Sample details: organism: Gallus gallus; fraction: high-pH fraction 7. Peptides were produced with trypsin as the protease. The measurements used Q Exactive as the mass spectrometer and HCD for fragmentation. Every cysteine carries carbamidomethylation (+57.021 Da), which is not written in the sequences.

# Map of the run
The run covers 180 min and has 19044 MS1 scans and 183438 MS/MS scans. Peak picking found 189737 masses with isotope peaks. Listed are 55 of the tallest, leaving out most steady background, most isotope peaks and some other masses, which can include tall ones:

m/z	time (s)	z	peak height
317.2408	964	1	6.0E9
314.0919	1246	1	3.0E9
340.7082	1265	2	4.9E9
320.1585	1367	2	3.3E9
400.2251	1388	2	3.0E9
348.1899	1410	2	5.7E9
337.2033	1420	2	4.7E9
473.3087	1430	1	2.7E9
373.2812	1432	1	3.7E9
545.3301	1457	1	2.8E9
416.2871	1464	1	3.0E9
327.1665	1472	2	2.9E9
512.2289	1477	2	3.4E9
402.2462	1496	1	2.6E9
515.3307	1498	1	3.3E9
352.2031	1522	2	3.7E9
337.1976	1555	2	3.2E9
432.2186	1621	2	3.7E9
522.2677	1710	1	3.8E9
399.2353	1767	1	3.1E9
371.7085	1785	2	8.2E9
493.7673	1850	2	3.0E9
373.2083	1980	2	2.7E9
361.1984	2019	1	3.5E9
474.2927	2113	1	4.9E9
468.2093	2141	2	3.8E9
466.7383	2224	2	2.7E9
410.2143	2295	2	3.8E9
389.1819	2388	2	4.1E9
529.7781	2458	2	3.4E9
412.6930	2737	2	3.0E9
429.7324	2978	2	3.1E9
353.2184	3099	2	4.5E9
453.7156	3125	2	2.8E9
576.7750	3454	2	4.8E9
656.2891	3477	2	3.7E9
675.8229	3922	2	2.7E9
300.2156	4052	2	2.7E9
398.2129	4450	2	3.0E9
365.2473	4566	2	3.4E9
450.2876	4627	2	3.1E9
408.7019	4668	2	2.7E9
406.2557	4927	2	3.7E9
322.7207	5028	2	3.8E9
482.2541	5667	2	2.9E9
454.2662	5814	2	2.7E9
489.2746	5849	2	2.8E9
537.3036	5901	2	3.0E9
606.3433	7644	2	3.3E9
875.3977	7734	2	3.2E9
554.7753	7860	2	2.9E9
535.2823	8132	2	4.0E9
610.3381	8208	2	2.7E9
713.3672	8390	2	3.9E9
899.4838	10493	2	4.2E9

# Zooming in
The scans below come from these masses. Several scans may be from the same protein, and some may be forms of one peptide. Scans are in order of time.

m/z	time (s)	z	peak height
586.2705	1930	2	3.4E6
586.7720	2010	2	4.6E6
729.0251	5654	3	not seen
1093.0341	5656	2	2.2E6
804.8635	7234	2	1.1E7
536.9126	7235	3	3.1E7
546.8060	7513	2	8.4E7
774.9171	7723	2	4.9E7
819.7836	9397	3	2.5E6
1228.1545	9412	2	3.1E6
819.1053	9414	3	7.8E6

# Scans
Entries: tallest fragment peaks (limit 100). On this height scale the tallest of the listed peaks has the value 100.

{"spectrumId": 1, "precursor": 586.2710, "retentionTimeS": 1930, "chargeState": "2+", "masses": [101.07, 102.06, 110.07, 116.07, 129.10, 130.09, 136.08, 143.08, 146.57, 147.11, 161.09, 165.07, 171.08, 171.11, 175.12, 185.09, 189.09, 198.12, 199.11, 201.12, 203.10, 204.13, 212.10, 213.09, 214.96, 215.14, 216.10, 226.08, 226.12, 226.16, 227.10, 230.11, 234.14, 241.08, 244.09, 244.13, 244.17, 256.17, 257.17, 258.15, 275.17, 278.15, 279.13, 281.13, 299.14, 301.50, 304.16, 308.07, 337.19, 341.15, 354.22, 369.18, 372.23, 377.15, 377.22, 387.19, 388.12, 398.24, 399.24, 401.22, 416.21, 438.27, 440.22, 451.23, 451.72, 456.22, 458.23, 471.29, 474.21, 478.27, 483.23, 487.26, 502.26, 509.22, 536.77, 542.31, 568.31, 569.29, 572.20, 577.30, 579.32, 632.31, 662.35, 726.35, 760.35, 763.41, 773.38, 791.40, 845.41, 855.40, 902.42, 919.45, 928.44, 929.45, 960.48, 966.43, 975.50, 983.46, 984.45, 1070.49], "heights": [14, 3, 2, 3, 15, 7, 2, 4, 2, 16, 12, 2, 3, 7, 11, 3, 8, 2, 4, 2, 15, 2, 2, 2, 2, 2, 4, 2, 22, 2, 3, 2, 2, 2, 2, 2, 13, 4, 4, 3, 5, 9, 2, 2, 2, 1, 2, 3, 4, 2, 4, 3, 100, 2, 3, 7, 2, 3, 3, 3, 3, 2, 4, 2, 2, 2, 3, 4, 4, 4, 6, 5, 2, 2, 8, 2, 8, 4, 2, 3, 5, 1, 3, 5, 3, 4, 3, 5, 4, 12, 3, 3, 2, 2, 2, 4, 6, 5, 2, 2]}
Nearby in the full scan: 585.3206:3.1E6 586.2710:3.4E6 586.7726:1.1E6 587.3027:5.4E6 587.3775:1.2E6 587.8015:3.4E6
Likeliest peptide: TSQEM[+15.9949]TTVMK [near certain]
Protein: Caspase 1 (CASP1, A0A8V1AL60)
Peaks accounted for: 101.07 = immonium Q, 102.06 = immonium E, 129.10 = y1-H2O, 130.09 = y1-NH3, 147.11 = y1, 161.09 = a2, 171.08 = b2-H2O, 189.09 = b2, 278.15 = y2, 299.14 = b3-H2O, 377.22 = y3, 478.27 = y4, 483.23 = y8-H2O^2, 579.32 = y5, 662.35 = y6-CH4SO, 726.35 = y6, 791.40 = y7-CH4SO, 855.40 = y7, 966.43 = y8-NH3, 983.46 = y8, 1070.49 = y9

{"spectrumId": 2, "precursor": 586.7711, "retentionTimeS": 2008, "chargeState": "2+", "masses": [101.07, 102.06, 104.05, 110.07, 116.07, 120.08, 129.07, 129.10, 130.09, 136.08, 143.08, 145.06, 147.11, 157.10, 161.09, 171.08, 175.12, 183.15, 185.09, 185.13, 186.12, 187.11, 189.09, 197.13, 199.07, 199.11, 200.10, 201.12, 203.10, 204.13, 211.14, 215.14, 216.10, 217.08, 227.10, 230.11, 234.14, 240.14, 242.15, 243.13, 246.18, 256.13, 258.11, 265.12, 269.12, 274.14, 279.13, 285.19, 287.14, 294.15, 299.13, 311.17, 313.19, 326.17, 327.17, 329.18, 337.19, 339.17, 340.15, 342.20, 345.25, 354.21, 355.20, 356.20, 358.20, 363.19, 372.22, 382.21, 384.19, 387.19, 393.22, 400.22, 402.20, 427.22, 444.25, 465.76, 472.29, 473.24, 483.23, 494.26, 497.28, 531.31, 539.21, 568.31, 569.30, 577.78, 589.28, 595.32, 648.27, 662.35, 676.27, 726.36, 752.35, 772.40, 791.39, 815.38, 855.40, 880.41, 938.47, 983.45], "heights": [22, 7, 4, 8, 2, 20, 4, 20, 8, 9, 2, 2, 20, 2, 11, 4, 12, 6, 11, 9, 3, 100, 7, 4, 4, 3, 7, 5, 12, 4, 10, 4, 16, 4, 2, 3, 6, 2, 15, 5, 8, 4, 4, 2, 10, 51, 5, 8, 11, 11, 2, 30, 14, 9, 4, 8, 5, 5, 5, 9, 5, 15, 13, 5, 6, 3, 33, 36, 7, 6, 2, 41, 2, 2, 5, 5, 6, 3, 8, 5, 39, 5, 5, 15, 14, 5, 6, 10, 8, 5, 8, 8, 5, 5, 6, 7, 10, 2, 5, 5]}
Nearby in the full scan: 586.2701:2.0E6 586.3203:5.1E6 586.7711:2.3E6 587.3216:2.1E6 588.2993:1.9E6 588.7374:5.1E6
Likeliest peptide: TSQEMTTVM[+15.9949]K isolated at M+1 [very likely]
Protein: Caspase 1 (CASP1, A0A8V1AL60)
Peaks accounted for: 101.07 = immonium Q, 102.06 = immonium E, 104.05 = immonium M, 129.10 = y1-H2O, 130.09 = y1-NH3, 147.11 = y1, 161.09 = a2, 171.08 = b2-H2O, 189.09 = b2, 294.15 = y2, 299.13 = b3-H2O, 393.22 = y3, 483.23 = y8-H2O^2, 494.26 = y4, 531.31 = y5-CH4SO, 595.32 = y5, 662.35 = y6-CH4SO, 726.36 = y6, 791.39 = y7-CH4SO, 855.40 = y7, 983.45 = y8

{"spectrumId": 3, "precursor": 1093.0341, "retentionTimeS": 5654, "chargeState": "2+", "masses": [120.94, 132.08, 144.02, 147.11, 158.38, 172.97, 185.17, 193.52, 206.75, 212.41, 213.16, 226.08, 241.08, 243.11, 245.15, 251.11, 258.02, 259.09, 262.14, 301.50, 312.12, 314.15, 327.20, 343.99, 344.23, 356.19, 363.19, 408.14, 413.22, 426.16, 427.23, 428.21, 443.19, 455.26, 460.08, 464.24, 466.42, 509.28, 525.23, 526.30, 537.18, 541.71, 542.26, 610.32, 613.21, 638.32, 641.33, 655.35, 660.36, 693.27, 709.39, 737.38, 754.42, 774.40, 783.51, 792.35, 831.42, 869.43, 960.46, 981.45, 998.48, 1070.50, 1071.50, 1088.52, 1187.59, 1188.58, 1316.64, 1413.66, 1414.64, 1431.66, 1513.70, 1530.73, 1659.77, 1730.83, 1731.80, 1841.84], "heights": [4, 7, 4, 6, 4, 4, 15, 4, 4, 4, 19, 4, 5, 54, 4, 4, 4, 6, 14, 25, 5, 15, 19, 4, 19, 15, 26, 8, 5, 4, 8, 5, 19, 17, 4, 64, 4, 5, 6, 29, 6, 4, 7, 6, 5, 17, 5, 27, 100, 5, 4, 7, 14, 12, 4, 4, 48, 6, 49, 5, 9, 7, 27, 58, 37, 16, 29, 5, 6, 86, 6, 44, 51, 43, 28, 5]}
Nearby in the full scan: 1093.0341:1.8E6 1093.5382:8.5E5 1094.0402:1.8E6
Likeliest peptide: VLNQAEVDEVQEGNPVTTDK [near certain]
Protein: Caspase 1 (CASP1, A0A8V1AL60)
Peaks accounted for: 147.11 = y1, 185.17 = a2, 213.16 = b2, 243.11 = internal-NQ, 262.14 = y2, 314.15 = internal-NQA, 327.20 = b3, 356.19 = internal-LNQ, 363.19 = y3, 427.23 = internal-LNQA, 428.21 = internal-QAEV, 443.19 = internal-NQAE, 455.26 = b4, 464.24 = y4, 509.28 = b5-NH3, 526.30 = b5, 638.32 = b6-NH3, 655.35 = b6, 660.36 = y6, 737.38 = b7-NH3, 754.42 = b7, 774.40 = y7, 831.42 = y8, 869.43 = b8, 960.46 = y9, 981.45 = b9-NH3, 998.48 = b9, 1070.50 = y10-H2O, 1071.50 = y10-NH3, 1088.52 = y10, 1187.59 = y11, 1316.64 = y12, 1413.66 = y13-H2O, 1414.64 = y13-NH3, 1431.66 = y13, 1513.70 = y14-NH3, 1530.73 = y14, 1659.77 = y15, 1730.83 = y16, 1841.84 = y17-NH3

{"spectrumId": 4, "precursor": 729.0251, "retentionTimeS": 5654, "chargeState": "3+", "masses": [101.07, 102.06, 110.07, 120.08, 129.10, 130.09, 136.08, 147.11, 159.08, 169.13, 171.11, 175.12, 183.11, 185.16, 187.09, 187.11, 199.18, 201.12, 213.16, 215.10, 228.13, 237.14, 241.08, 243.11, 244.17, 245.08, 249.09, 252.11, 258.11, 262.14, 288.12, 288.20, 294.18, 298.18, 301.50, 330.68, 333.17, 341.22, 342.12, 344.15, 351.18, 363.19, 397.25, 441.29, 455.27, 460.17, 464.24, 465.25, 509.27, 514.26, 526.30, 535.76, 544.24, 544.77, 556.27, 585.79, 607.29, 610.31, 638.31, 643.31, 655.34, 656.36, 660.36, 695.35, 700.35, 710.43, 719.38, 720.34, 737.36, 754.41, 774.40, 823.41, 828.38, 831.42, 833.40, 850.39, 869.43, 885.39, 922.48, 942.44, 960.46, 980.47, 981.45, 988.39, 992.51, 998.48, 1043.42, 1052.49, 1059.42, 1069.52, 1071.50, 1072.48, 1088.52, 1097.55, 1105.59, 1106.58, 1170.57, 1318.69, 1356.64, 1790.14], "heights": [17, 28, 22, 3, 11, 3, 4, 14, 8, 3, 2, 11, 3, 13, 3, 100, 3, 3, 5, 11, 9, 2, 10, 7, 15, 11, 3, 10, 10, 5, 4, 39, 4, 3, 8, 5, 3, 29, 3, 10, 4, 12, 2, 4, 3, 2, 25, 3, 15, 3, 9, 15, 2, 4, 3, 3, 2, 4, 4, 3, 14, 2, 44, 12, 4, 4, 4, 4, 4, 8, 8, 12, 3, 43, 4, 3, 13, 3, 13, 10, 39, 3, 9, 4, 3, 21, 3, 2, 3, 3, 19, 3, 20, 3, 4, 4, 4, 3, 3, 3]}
Same neutral mass as scan 3, at another charge and at about the same time. Recurring here: scan 3's y2, y3, y4, y6, y7, y8, y9 and y10.
Likeliest peptide: VLNQAEVDEVQEGNPVTTDK [near certain]
Protein: Caspase 1 (CASP1, A0A8V1AL60)
Peaks accounted for: 101.07 = immonium Q, 102.06 = immonium E, 129.10 = y1-H2O, 130.09 = y1-NH3, 147.11 = y1, 183.11 = internal-VT-H2O, 185.16 = a2, 201.12 = internal-VT, 213.16 = b2, 228.13 = internal-LN, 243.11 = internal-NQ, 245.08 = internal-DE, 258.11 = internal-QE, 262.14 = y2, 298.18 = internal-PVT, 330.68 = y6^2, 344.15 = internal-EVD, 363.19 = y3, 455.27 = b4, 464.24 = y4, 509.27 = b5-NH3, 526.30 = b5, 535.76 = y10-H2O^2, 544.77 = y10^2, 585.79 = y11-NH3^2, 638.31 = b6-NH3, 655.34 = b6, 660.36 = y6, 754.41 = b7, 774.40 = y7, 831.42 = y8, 869.43 = b8, 960.46 = y9, 980.47 = b9-H2O, 981.45 = b9-NH3, 998.48 = b9, 1071.50 = y10-NH3, 1088.52 = y10, 1097.55 = b10, 1170.57 = y11-NH3

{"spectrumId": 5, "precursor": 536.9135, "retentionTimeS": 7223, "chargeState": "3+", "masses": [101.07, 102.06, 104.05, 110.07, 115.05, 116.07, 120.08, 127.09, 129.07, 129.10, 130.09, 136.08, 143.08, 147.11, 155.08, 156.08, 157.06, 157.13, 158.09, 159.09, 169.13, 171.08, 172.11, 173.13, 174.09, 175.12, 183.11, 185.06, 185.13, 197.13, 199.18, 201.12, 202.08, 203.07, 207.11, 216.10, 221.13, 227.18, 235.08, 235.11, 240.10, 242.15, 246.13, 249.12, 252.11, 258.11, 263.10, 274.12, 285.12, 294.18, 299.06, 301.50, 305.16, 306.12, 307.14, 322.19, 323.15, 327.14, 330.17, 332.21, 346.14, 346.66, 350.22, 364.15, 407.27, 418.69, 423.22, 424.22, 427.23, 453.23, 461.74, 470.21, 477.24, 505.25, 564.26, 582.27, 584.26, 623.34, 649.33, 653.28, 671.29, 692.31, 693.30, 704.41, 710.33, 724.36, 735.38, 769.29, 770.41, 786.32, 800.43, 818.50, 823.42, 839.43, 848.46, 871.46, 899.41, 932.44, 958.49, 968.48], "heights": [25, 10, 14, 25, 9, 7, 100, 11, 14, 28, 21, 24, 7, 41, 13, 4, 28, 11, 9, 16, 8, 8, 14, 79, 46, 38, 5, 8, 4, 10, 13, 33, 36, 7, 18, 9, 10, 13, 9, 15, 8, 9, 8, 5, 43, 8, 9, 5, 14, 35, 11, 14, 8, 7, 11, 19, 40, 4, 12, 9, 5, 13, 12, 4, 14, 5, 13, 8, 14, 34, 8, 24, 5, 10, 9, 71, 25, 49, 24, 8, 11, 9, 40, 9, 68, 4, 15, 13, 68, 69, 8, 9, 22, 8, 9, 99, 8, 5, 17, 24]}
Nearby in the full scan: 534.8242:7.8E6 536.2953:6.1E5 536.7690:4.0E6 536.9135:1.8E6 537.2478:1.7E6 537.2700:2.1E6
Likeliest peptide: NHAFNSDLQEMFR [near certain]
Protein: Caspase 1 (CASP1, A0A8V1AL60)
Peaks accounted for: 101.07 = immonium Q, 102.06 = immonium E, 104.05 = immonium M, 110.07 = immonium H, 120.08 = immonium F, 158.09 = y1-NH3, 175.12 = y1, 235.08 = b2-NH3, 252.11 = b2, 305.16 = y2-NH3, 306.12 = b3-NH3, 322.19 = y2, 323.15 = b3, 327.14 = b6-H2O^2, 346.66 = y5-H2O^2, 453.23 = y3, 470.21 = b4, 564.26 = y4-H2O, 582.27 = y4, 584.26 = b5, 653.28 = b6-H2O, 671.29 = b6, 693.30 = y5-NH3, 710.33 = y5, 769.29 = b7-NH3, 786.32 = b7, 823.42 = y6, 899.41 = b8

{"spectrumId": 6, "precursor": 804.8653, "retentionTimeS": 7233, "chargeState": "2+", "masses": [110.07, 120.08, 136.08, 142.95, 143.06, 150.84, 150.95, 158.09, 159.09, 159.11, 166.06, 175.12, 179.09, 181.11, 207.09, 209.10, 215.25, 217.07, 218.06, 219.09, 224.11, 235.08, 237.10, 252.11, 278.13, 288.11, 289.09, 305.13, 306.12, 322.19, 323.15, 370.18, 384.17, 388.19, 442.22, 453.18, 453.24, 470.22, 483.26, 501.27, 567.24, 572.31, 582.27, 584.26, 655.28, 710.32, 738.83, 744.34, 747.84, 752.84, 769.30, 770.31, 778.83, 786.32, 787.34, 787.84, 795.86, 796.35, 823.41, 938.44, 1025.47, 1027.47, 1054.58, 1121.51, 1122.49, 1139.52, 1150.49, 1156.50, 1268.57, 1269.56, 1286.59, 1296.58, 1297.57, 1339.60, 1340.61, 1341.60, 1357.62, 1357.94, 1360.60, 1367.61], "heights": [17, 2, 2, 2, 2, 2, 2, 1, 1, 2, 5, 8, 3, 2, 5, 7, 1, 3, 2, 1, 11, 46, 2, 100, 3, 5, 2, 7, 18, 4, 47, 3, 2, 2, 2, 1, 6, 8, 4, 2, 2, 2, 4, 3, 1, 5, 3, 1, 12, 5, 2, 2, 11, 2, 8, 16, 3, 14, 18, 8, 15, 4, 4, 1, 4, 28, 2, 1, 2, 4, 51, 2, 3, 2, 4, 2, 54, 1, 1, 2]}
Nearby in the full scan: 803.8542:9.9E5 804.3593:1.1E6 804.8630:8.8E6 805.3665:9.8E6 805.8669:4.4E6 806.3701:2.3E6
Same neutral mass as scan 5, in a different charge state and at about the same time. The peaks in common include scan 5's b4, b5, b7, y1, y2, y4, y5 and y6.
Likeliest peptide: NHAFNSDLQEMFR [near certain]
Protein: Caspase 1 (CASP1, A0A8V1AL60)
Peaks accounted for: 110.07 = immonium H, 120.08 = immonium F, 158.09 = y1-NH3, 175.12 = y1, 181.11 = internal-HA-CO, 209.10 = internal-HA, 224.11 = a2, 235.08 = b2-NH3, 252.11 = b2, 305.13 = b3-H2O, 306.12 = b3-NH3, 322.19 = y2, 323.15 = b3, 442.22 = a4, 470.22 = b4, 567.24 = b5-NH3, 582.27 = y4, 584.26 = b5, 710.32 = y5, 738.83 = y12-H2O^2, 747.84 = y12^2, 769.30 = b7-NH3, 786.32 = b7, 795.86 = precursor-H2O^2, 796.35 = precursor-NH3^2, 823.41 = y6, 938.44 = y7, 1025.47 = y8, 1027.47 = b9, 1121.51 = y9-H2O, 1122.49 = y9-NH3, 1139.52 = y9, 1156.50 = b10, 1268.57 = y10-H2O, 1269.56 = y10-NH3, 1286.59 = y10, 1339.60 = y11-H2O, 1357.62 = y11

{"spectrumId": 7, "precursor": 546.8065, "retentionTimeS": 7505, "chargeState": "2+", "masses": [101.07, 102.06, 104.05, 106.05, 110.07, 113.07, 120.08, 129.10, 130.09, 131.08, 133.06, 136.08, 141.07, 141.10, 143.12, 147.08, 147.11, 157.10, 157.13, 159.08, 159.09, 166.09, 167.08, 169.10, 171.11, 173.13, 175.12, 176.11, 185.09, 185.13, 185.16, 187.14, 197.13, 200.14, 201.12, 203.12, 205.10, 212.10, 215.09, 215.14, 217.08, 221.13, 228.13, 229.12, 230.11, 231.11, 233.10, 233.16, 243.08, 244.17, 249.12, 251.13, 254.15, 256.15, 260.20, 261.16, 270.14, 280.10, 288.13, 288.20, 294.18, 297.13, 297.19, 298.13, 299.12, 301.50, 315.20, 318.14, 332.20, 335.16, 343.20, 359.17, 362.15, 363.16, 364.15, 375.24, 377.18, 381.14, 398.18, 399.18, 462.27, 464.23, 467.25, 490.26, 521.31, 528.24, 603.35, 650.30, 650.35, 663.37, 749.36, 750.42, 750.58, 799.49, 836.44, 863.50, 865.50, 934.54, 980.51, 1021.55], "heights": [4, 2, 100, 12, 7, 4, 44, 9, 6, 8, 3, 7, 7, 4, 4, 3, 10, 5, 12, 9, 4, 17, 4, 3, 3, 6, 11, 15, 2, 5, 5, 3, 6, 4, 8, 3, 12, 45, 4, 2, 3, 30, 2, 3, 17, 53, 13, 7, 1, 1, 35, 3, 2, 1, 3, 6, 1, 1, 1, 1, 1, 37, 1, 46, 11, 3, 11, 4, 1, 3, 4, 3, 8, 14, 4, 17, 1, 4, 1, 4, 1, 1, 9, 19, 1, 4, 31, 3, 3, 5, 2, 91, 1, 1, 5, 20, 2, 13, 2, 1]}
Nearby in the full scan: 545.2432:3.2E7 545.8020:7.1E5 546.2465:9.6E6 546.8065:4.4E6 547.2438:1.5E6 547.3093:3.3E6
Likeliest peptide: ASAIFIDSLR [near certain]
Protein: Caspase 1 (CASP1, A0A8V1AL60)
Peaks accounted for: 120.08 = immonium F, 131.08 = a2, 141.07 = b2-H2O, 159.08 = b2, 175.12 = y1, 212.10 = b3-H2O, 230.11 = b3, 288.20 = y2, 315.20 = a4, 332.20 = internal-AIF, 343.20 = b4, 375.24 = y3, 462.27 = a5, 490.26 = b5, 603.35 = b6, 750.42 = y6, 863.50 = y7, 934.54 = y8

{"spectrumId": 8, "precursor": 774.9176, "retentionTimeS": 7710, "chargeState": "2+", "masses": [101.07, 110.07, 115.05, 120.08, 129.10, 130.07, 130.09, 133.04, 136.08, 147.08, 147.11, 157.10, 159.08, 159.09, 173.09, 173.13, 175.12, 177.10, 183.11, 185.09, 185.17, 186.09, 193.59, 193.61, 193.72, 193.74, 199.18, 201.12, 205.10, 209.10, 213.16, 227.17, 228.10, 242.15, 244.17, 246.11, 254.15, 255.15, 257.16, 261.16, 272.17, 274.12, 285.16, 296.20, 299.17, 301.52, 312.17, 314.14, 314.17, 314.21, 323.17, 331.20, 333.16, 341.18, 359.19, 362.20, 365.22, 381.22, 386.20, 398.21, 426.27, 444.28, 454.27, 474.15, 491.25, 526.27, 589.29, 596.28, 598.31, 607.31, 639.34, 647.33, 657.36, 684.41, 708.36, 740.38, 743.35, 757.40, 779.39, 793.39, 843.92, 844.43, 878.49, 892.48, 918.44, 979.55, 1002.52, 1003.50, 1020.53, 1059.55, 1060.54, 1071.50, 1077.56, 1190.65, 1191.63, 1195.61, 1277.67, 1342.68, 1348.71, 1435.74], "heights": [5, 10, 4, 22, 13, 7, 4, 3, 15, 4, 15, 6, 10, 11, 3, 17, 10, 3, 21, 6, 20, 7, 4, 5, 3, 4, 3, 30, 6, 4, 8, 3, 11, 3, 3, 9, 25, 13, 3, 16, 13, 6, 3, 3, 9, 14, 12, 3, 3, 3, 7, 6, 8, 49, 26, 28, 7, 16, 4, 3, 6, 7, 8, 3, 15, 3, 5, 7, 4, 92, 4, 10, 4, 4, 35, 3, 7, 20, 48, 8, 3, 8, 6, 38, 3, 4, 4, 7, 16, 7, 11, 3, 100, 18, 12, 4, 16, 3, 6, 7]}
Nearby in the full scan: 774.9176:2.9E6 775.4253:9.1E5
Likeliest peptide: ISASIGQLATPESFK [near certain]
Protein: 5'-(N(7)-methylguanosine 5'-triphospho)-[mRNA] hydrolase (DCP1A, A0A1D5PQ74)
Peaks accounted for: 101.07 = immonium Q, 120.08 = immonium F, 129.10 = y1-H2O, 130.09 = y1-NH3, 147.11 = y1, 159.08 = internal-SA, 173.09 = internal-AT, 173.13 = a2, 183.11 = b2-H2O, 186.09 = internal-GQ, 201.12 = b2, 228.10 = internal-SAS-H2O, 242.15 = internal-QL, 244.17 = a3, 246.11 = internal-SAS, 254.15 = b3-H2O, 299.17 = internal-IGQ, 314.14 = internal-PES, 331.20 = a4, 341.18 = b4-H2O, 359.19 = b4, 381.22 = y3, 386.20 = internal-SIGQ, 454.27 = b5-H2O, 589.29 = y5-H2O, 607.31 = y5, 639.34 = y12^2, 657.36 = b7, 708.36 = y6, 779.39 = y7, 892.48 = y8, 1002.52 = y9-H2O, 1003.50 = y9-NH3, 1020.53 = y9, 1059.55 = y10-H2O, 1060.54 = y10-NH3, 1077.56 = y10, 1190.65 = y11, 1277.67 = y12, 1348.71 = y13, 1435.74 = y14

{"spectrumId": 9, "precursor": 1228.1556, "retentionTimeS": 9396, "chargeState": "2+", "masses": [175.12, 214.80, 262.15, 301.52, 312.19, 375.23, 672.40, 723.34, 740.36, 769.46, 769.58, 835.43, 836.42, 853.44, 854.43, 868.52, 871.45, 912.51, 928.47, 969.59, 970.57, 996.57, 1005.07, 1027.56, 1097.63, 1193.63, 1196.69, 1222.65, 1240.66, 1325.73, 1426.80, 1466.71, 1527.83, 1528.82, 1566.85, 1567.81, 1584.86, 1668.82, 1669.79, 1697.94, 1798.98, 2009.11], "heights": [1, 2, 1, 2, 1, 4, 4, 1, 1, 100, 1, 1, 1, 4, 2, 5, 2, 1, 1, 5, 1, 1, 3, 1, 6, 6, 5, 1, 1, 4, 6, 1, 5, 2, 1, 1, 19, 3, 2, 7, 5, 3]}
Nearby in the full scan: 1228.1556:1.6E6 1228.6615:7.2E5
Likeliest peptide: ANSSSPLTLGTTEVQTVPPTVLSR [near certain]
Protein: 5'-(N(7)-methylguanosine 5'-triphospho)-[mRNA] hydrolase (DCP1A, A0A1D5PQ74)
Peaks accounted for: 175.12 = y1, 262.15 = y2, 312.19 = internal-PLT, 375.23 = y3, 672.40 = y6, 740.36 = b8-H2O, 769.46 = y7, 853.44 = b9-H2O, 854.43 = b9-NH3, 868.52 = y8, 871.45 = b9, 928.47 = b10, 969.59 = y9, 1005.07 = y19^2, 1097.63 = y10, 1196.69 = y11, 1325.73 = y12, 1426.80 = y13, 1527.83 = y14, 1566.85 = y15-H2O, 1567.81 = y15-NH3, 1584.86 = y15, 1668.82 = b17-H2O, 1697.94 = y16, 1798.98 = y17, 2009.11 = y19

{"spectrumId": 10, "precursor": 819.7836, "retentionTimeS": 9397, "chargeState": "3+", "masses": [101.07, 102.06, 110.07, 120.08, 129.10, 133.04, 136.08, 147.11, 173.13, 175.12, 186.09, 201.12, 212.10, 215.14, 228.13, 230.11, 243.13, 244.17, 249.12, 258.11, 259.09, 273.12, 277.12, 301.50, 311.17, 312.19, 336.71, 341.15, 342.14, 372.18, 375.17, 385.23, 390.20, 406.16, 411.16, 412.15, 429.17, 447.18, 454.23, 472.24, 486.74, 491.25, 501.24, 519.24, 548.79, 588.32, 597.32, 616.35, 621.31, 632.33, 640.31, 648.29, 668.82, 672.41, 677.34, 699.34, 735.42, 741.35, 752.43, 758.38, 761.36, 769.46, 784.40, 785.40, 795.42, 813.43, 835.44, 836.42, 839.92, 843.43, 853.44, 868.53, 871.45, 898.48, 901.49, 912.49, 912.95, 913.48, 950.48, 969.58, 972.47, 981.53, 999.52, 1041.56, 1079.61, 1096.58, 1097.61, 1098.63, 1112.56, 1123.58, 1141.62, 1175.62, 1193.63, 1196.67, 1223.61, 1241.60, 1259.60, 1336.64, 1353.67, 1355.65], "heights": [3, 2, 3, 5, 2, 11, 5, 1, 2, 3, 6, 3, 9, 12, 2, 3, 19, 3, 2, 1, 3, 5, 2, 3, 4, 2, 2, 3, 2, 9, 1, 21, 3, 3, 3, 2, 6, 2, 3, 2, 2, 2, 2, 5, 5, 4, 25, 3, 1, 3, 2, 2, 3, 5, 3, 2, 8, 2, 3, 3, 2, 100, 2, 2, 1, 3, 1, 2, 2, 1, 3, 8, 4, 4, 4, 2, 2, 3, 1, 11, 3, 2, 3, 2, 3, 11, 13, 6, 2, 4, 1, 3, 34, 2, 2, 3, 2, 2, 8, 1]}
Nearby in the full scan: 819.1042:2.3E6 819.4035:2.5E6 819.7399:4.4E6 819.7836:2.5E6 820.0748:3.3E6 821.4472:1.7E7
Likeliest peptide: ANSSSPLTLGTTEVQTVPPTVLSR isolated at M+2 [very likely]
Protein: 5'-(N(7)-methylguanosine 5'-triphospho)-[mRNA] hydrolase (DCP1A, A0A1D5PQ74)
Peaks accounted for: 101.07 = immonium Q, 102.06 = immonium E, 175.12 = y1, 186.09 = b2, 273.12 = b3, 312.19 = internal-PLT, 336.71 = y6^2, 342.14 = b4-H2O, 385.23 = y7^2, 429.17 = b5-H2O, 447.18 = b5, 672.41 = y6, 741.35 = b8-NH3, 752.43 = y7-NH3, 758.38 = b8, 769.46 = y7, 813.43 = precursor-NH3^3, 853.44 = b9-H2O, 868.53 = y8, 871.45 = b9, 969.58 = y9, 1079.61 = y10-H2O, 1097.61 = y10, 1112.56 = b12-H2O, 1241.60 = b13-H2O, 1259.60 = b13

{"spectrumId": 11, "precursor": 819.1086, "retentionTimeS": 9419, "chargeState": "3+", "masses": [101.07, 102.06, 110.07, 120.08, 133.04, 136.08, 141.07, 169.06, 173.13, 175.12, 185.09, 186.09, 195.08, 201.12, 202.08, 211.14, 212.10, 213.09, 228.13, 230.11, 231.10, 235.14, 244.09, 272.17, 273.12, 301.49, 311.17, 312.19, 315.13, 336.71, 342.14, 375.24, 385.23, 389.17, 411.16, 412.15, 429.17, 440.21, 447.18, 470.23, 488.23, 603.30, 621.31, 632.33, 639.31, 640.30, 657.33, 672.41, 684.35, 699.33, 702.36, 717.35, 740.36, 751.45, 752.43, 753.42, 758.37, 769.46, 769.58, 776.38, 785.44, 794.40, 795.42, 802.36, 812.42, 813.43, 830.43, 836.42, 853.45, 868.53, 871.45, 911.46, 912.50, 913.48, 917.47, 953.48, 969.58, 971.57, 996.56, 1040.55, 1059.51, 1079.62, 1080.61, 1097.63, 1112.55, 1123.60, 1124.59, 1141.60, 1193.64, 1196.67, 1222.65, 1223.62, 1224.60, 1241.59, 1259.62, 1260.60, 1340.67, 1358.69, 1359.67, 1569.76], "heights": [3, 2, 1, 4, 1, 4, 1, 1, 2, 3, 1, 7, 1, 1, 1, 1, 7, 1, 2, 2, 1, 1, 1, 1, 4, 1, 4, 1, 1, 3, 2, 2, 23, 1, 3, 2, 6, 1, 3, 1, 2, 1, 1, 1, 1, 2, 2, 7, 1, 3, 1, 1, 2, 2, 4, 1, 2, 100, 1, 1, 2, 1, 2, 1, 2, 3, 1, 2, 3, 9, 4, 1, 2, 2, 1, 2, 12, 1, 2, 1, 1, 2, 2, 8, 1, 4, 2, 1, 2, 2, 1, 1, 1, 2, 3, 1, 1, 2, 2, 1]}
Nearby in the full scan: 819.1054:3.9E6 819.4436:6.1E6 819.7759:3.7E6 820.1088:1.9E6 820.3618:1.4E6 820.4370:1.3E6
The same neutral mass as scan 9, in a different charge state and at about the same time. The peaks in common include scan 9's b9, y1, y3, y6, y7, y8, y9 and y10.
Likeliest peptide: ANSSSPLTLGTTEVQTVPPTVLSR [near certain]
Protein: 5'-(N(7)-methylguanosine 5'-triphospho)-[mRNA] hydrolase (DCP1A, A0A1D5PQ74)
Peaks accounted for: 101.07 = immonium Q, 102.06 = immonium E, 169.06 = b2-NH3, 173.13 = internal-TV-CO, 175.12 = y1, 185.09 = internal-SP, 186.09 = b2, 201.12 = internal-TV, 202.08 = internal-NS, 211.14 = internal-PL, 212.10 = internal-QT-H2O, 213.09 = internal-TE-H2O, 228.13 = internal-VQ, 230.11 = internal-QT, 231.10 = internal-TE, 273.12 = b3, 312.19 = internal-PLT, 336.71 = y6^2, 342.14 = b4-H2O, 375.24 = y3, 385.23 = y7^2, 389.17 = internal-GTTE, 429.17 = b5-H2O, 447.18 = b5, 639.31 = b7-H2O, 640.30 = b7-NH3, 657.33 = b7, 672.41 = y6, 740.36 = b8-H2O, 751.45 = y7-H2O, 752.43 = y7-NH3, 758.37 = b8, 769.46 = y7, 795.42 = y23^3, 813.43 = precursor-NH3^3, 853.45 = b9-H2O, 868.53 = y8, 871.45 = b9, 969.58 = y9, 996.56 = y19-NH3^2, 1079.62 = y10-H2O, 1080.61 = y10-NH3, 1097.63 = y10, 1112.55 = b12-H2O, 1241.59 = b13-H2O, 1259.62 = b13, 1340.67 = b14-H2O, 1358.69 = b14, 1569.76 = b16-H2O

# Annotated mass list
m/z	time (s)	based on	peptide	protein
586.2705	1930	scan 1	TSQEM[+15.9949]TTVMK	CASP1
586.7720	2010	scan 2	TSQEMTTVM[+15.9949]K isolated at M+1	CASP1
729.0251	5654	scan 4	VLNQAEVDEVQEGNPVTTDK	CASP1
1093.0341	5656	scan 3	VLNQAEVDEVQEGNPVTTDK	CASP1
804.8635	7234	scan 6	NHAFNSDLQEMFR	CASP1
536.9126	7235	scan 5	NHAFNSDLQEMFR	CASP1
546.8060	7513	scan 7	ASAIFIDSLR	CASP1
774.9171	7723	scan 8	ISASIGQLATPESFK	DCP1A
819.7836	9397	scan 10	ANSSSPLTLGTTEVQTVPPTVLSR isolated at M+2	DCP1A
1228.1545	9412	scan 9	ANSSSPLTLGTTEVQTVPPTVLSR	DCP1A
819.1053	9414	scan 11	ANSSSPLTLGTTEVQTVPPTVLSR	DCP1A

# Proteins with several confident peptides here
- Scans 1, 2, 3, 4, 5, 6 and 7: 4 peptides of Caspase 1 (CASP1, A0A8V1AL60). These scans cover residues 34-53, 68-77, 196-205 and 350-362 of its 393 residues.
- Scans 8, 9, 10 and 11: 2 peptides of 5'-(N(7)-methylguanosine 5'-triphospho)-[mRNA] hydrolase (DCP1A, A0A1D5PQ74). These scans cover residues 429-443 and 521-544 of its 582 residues.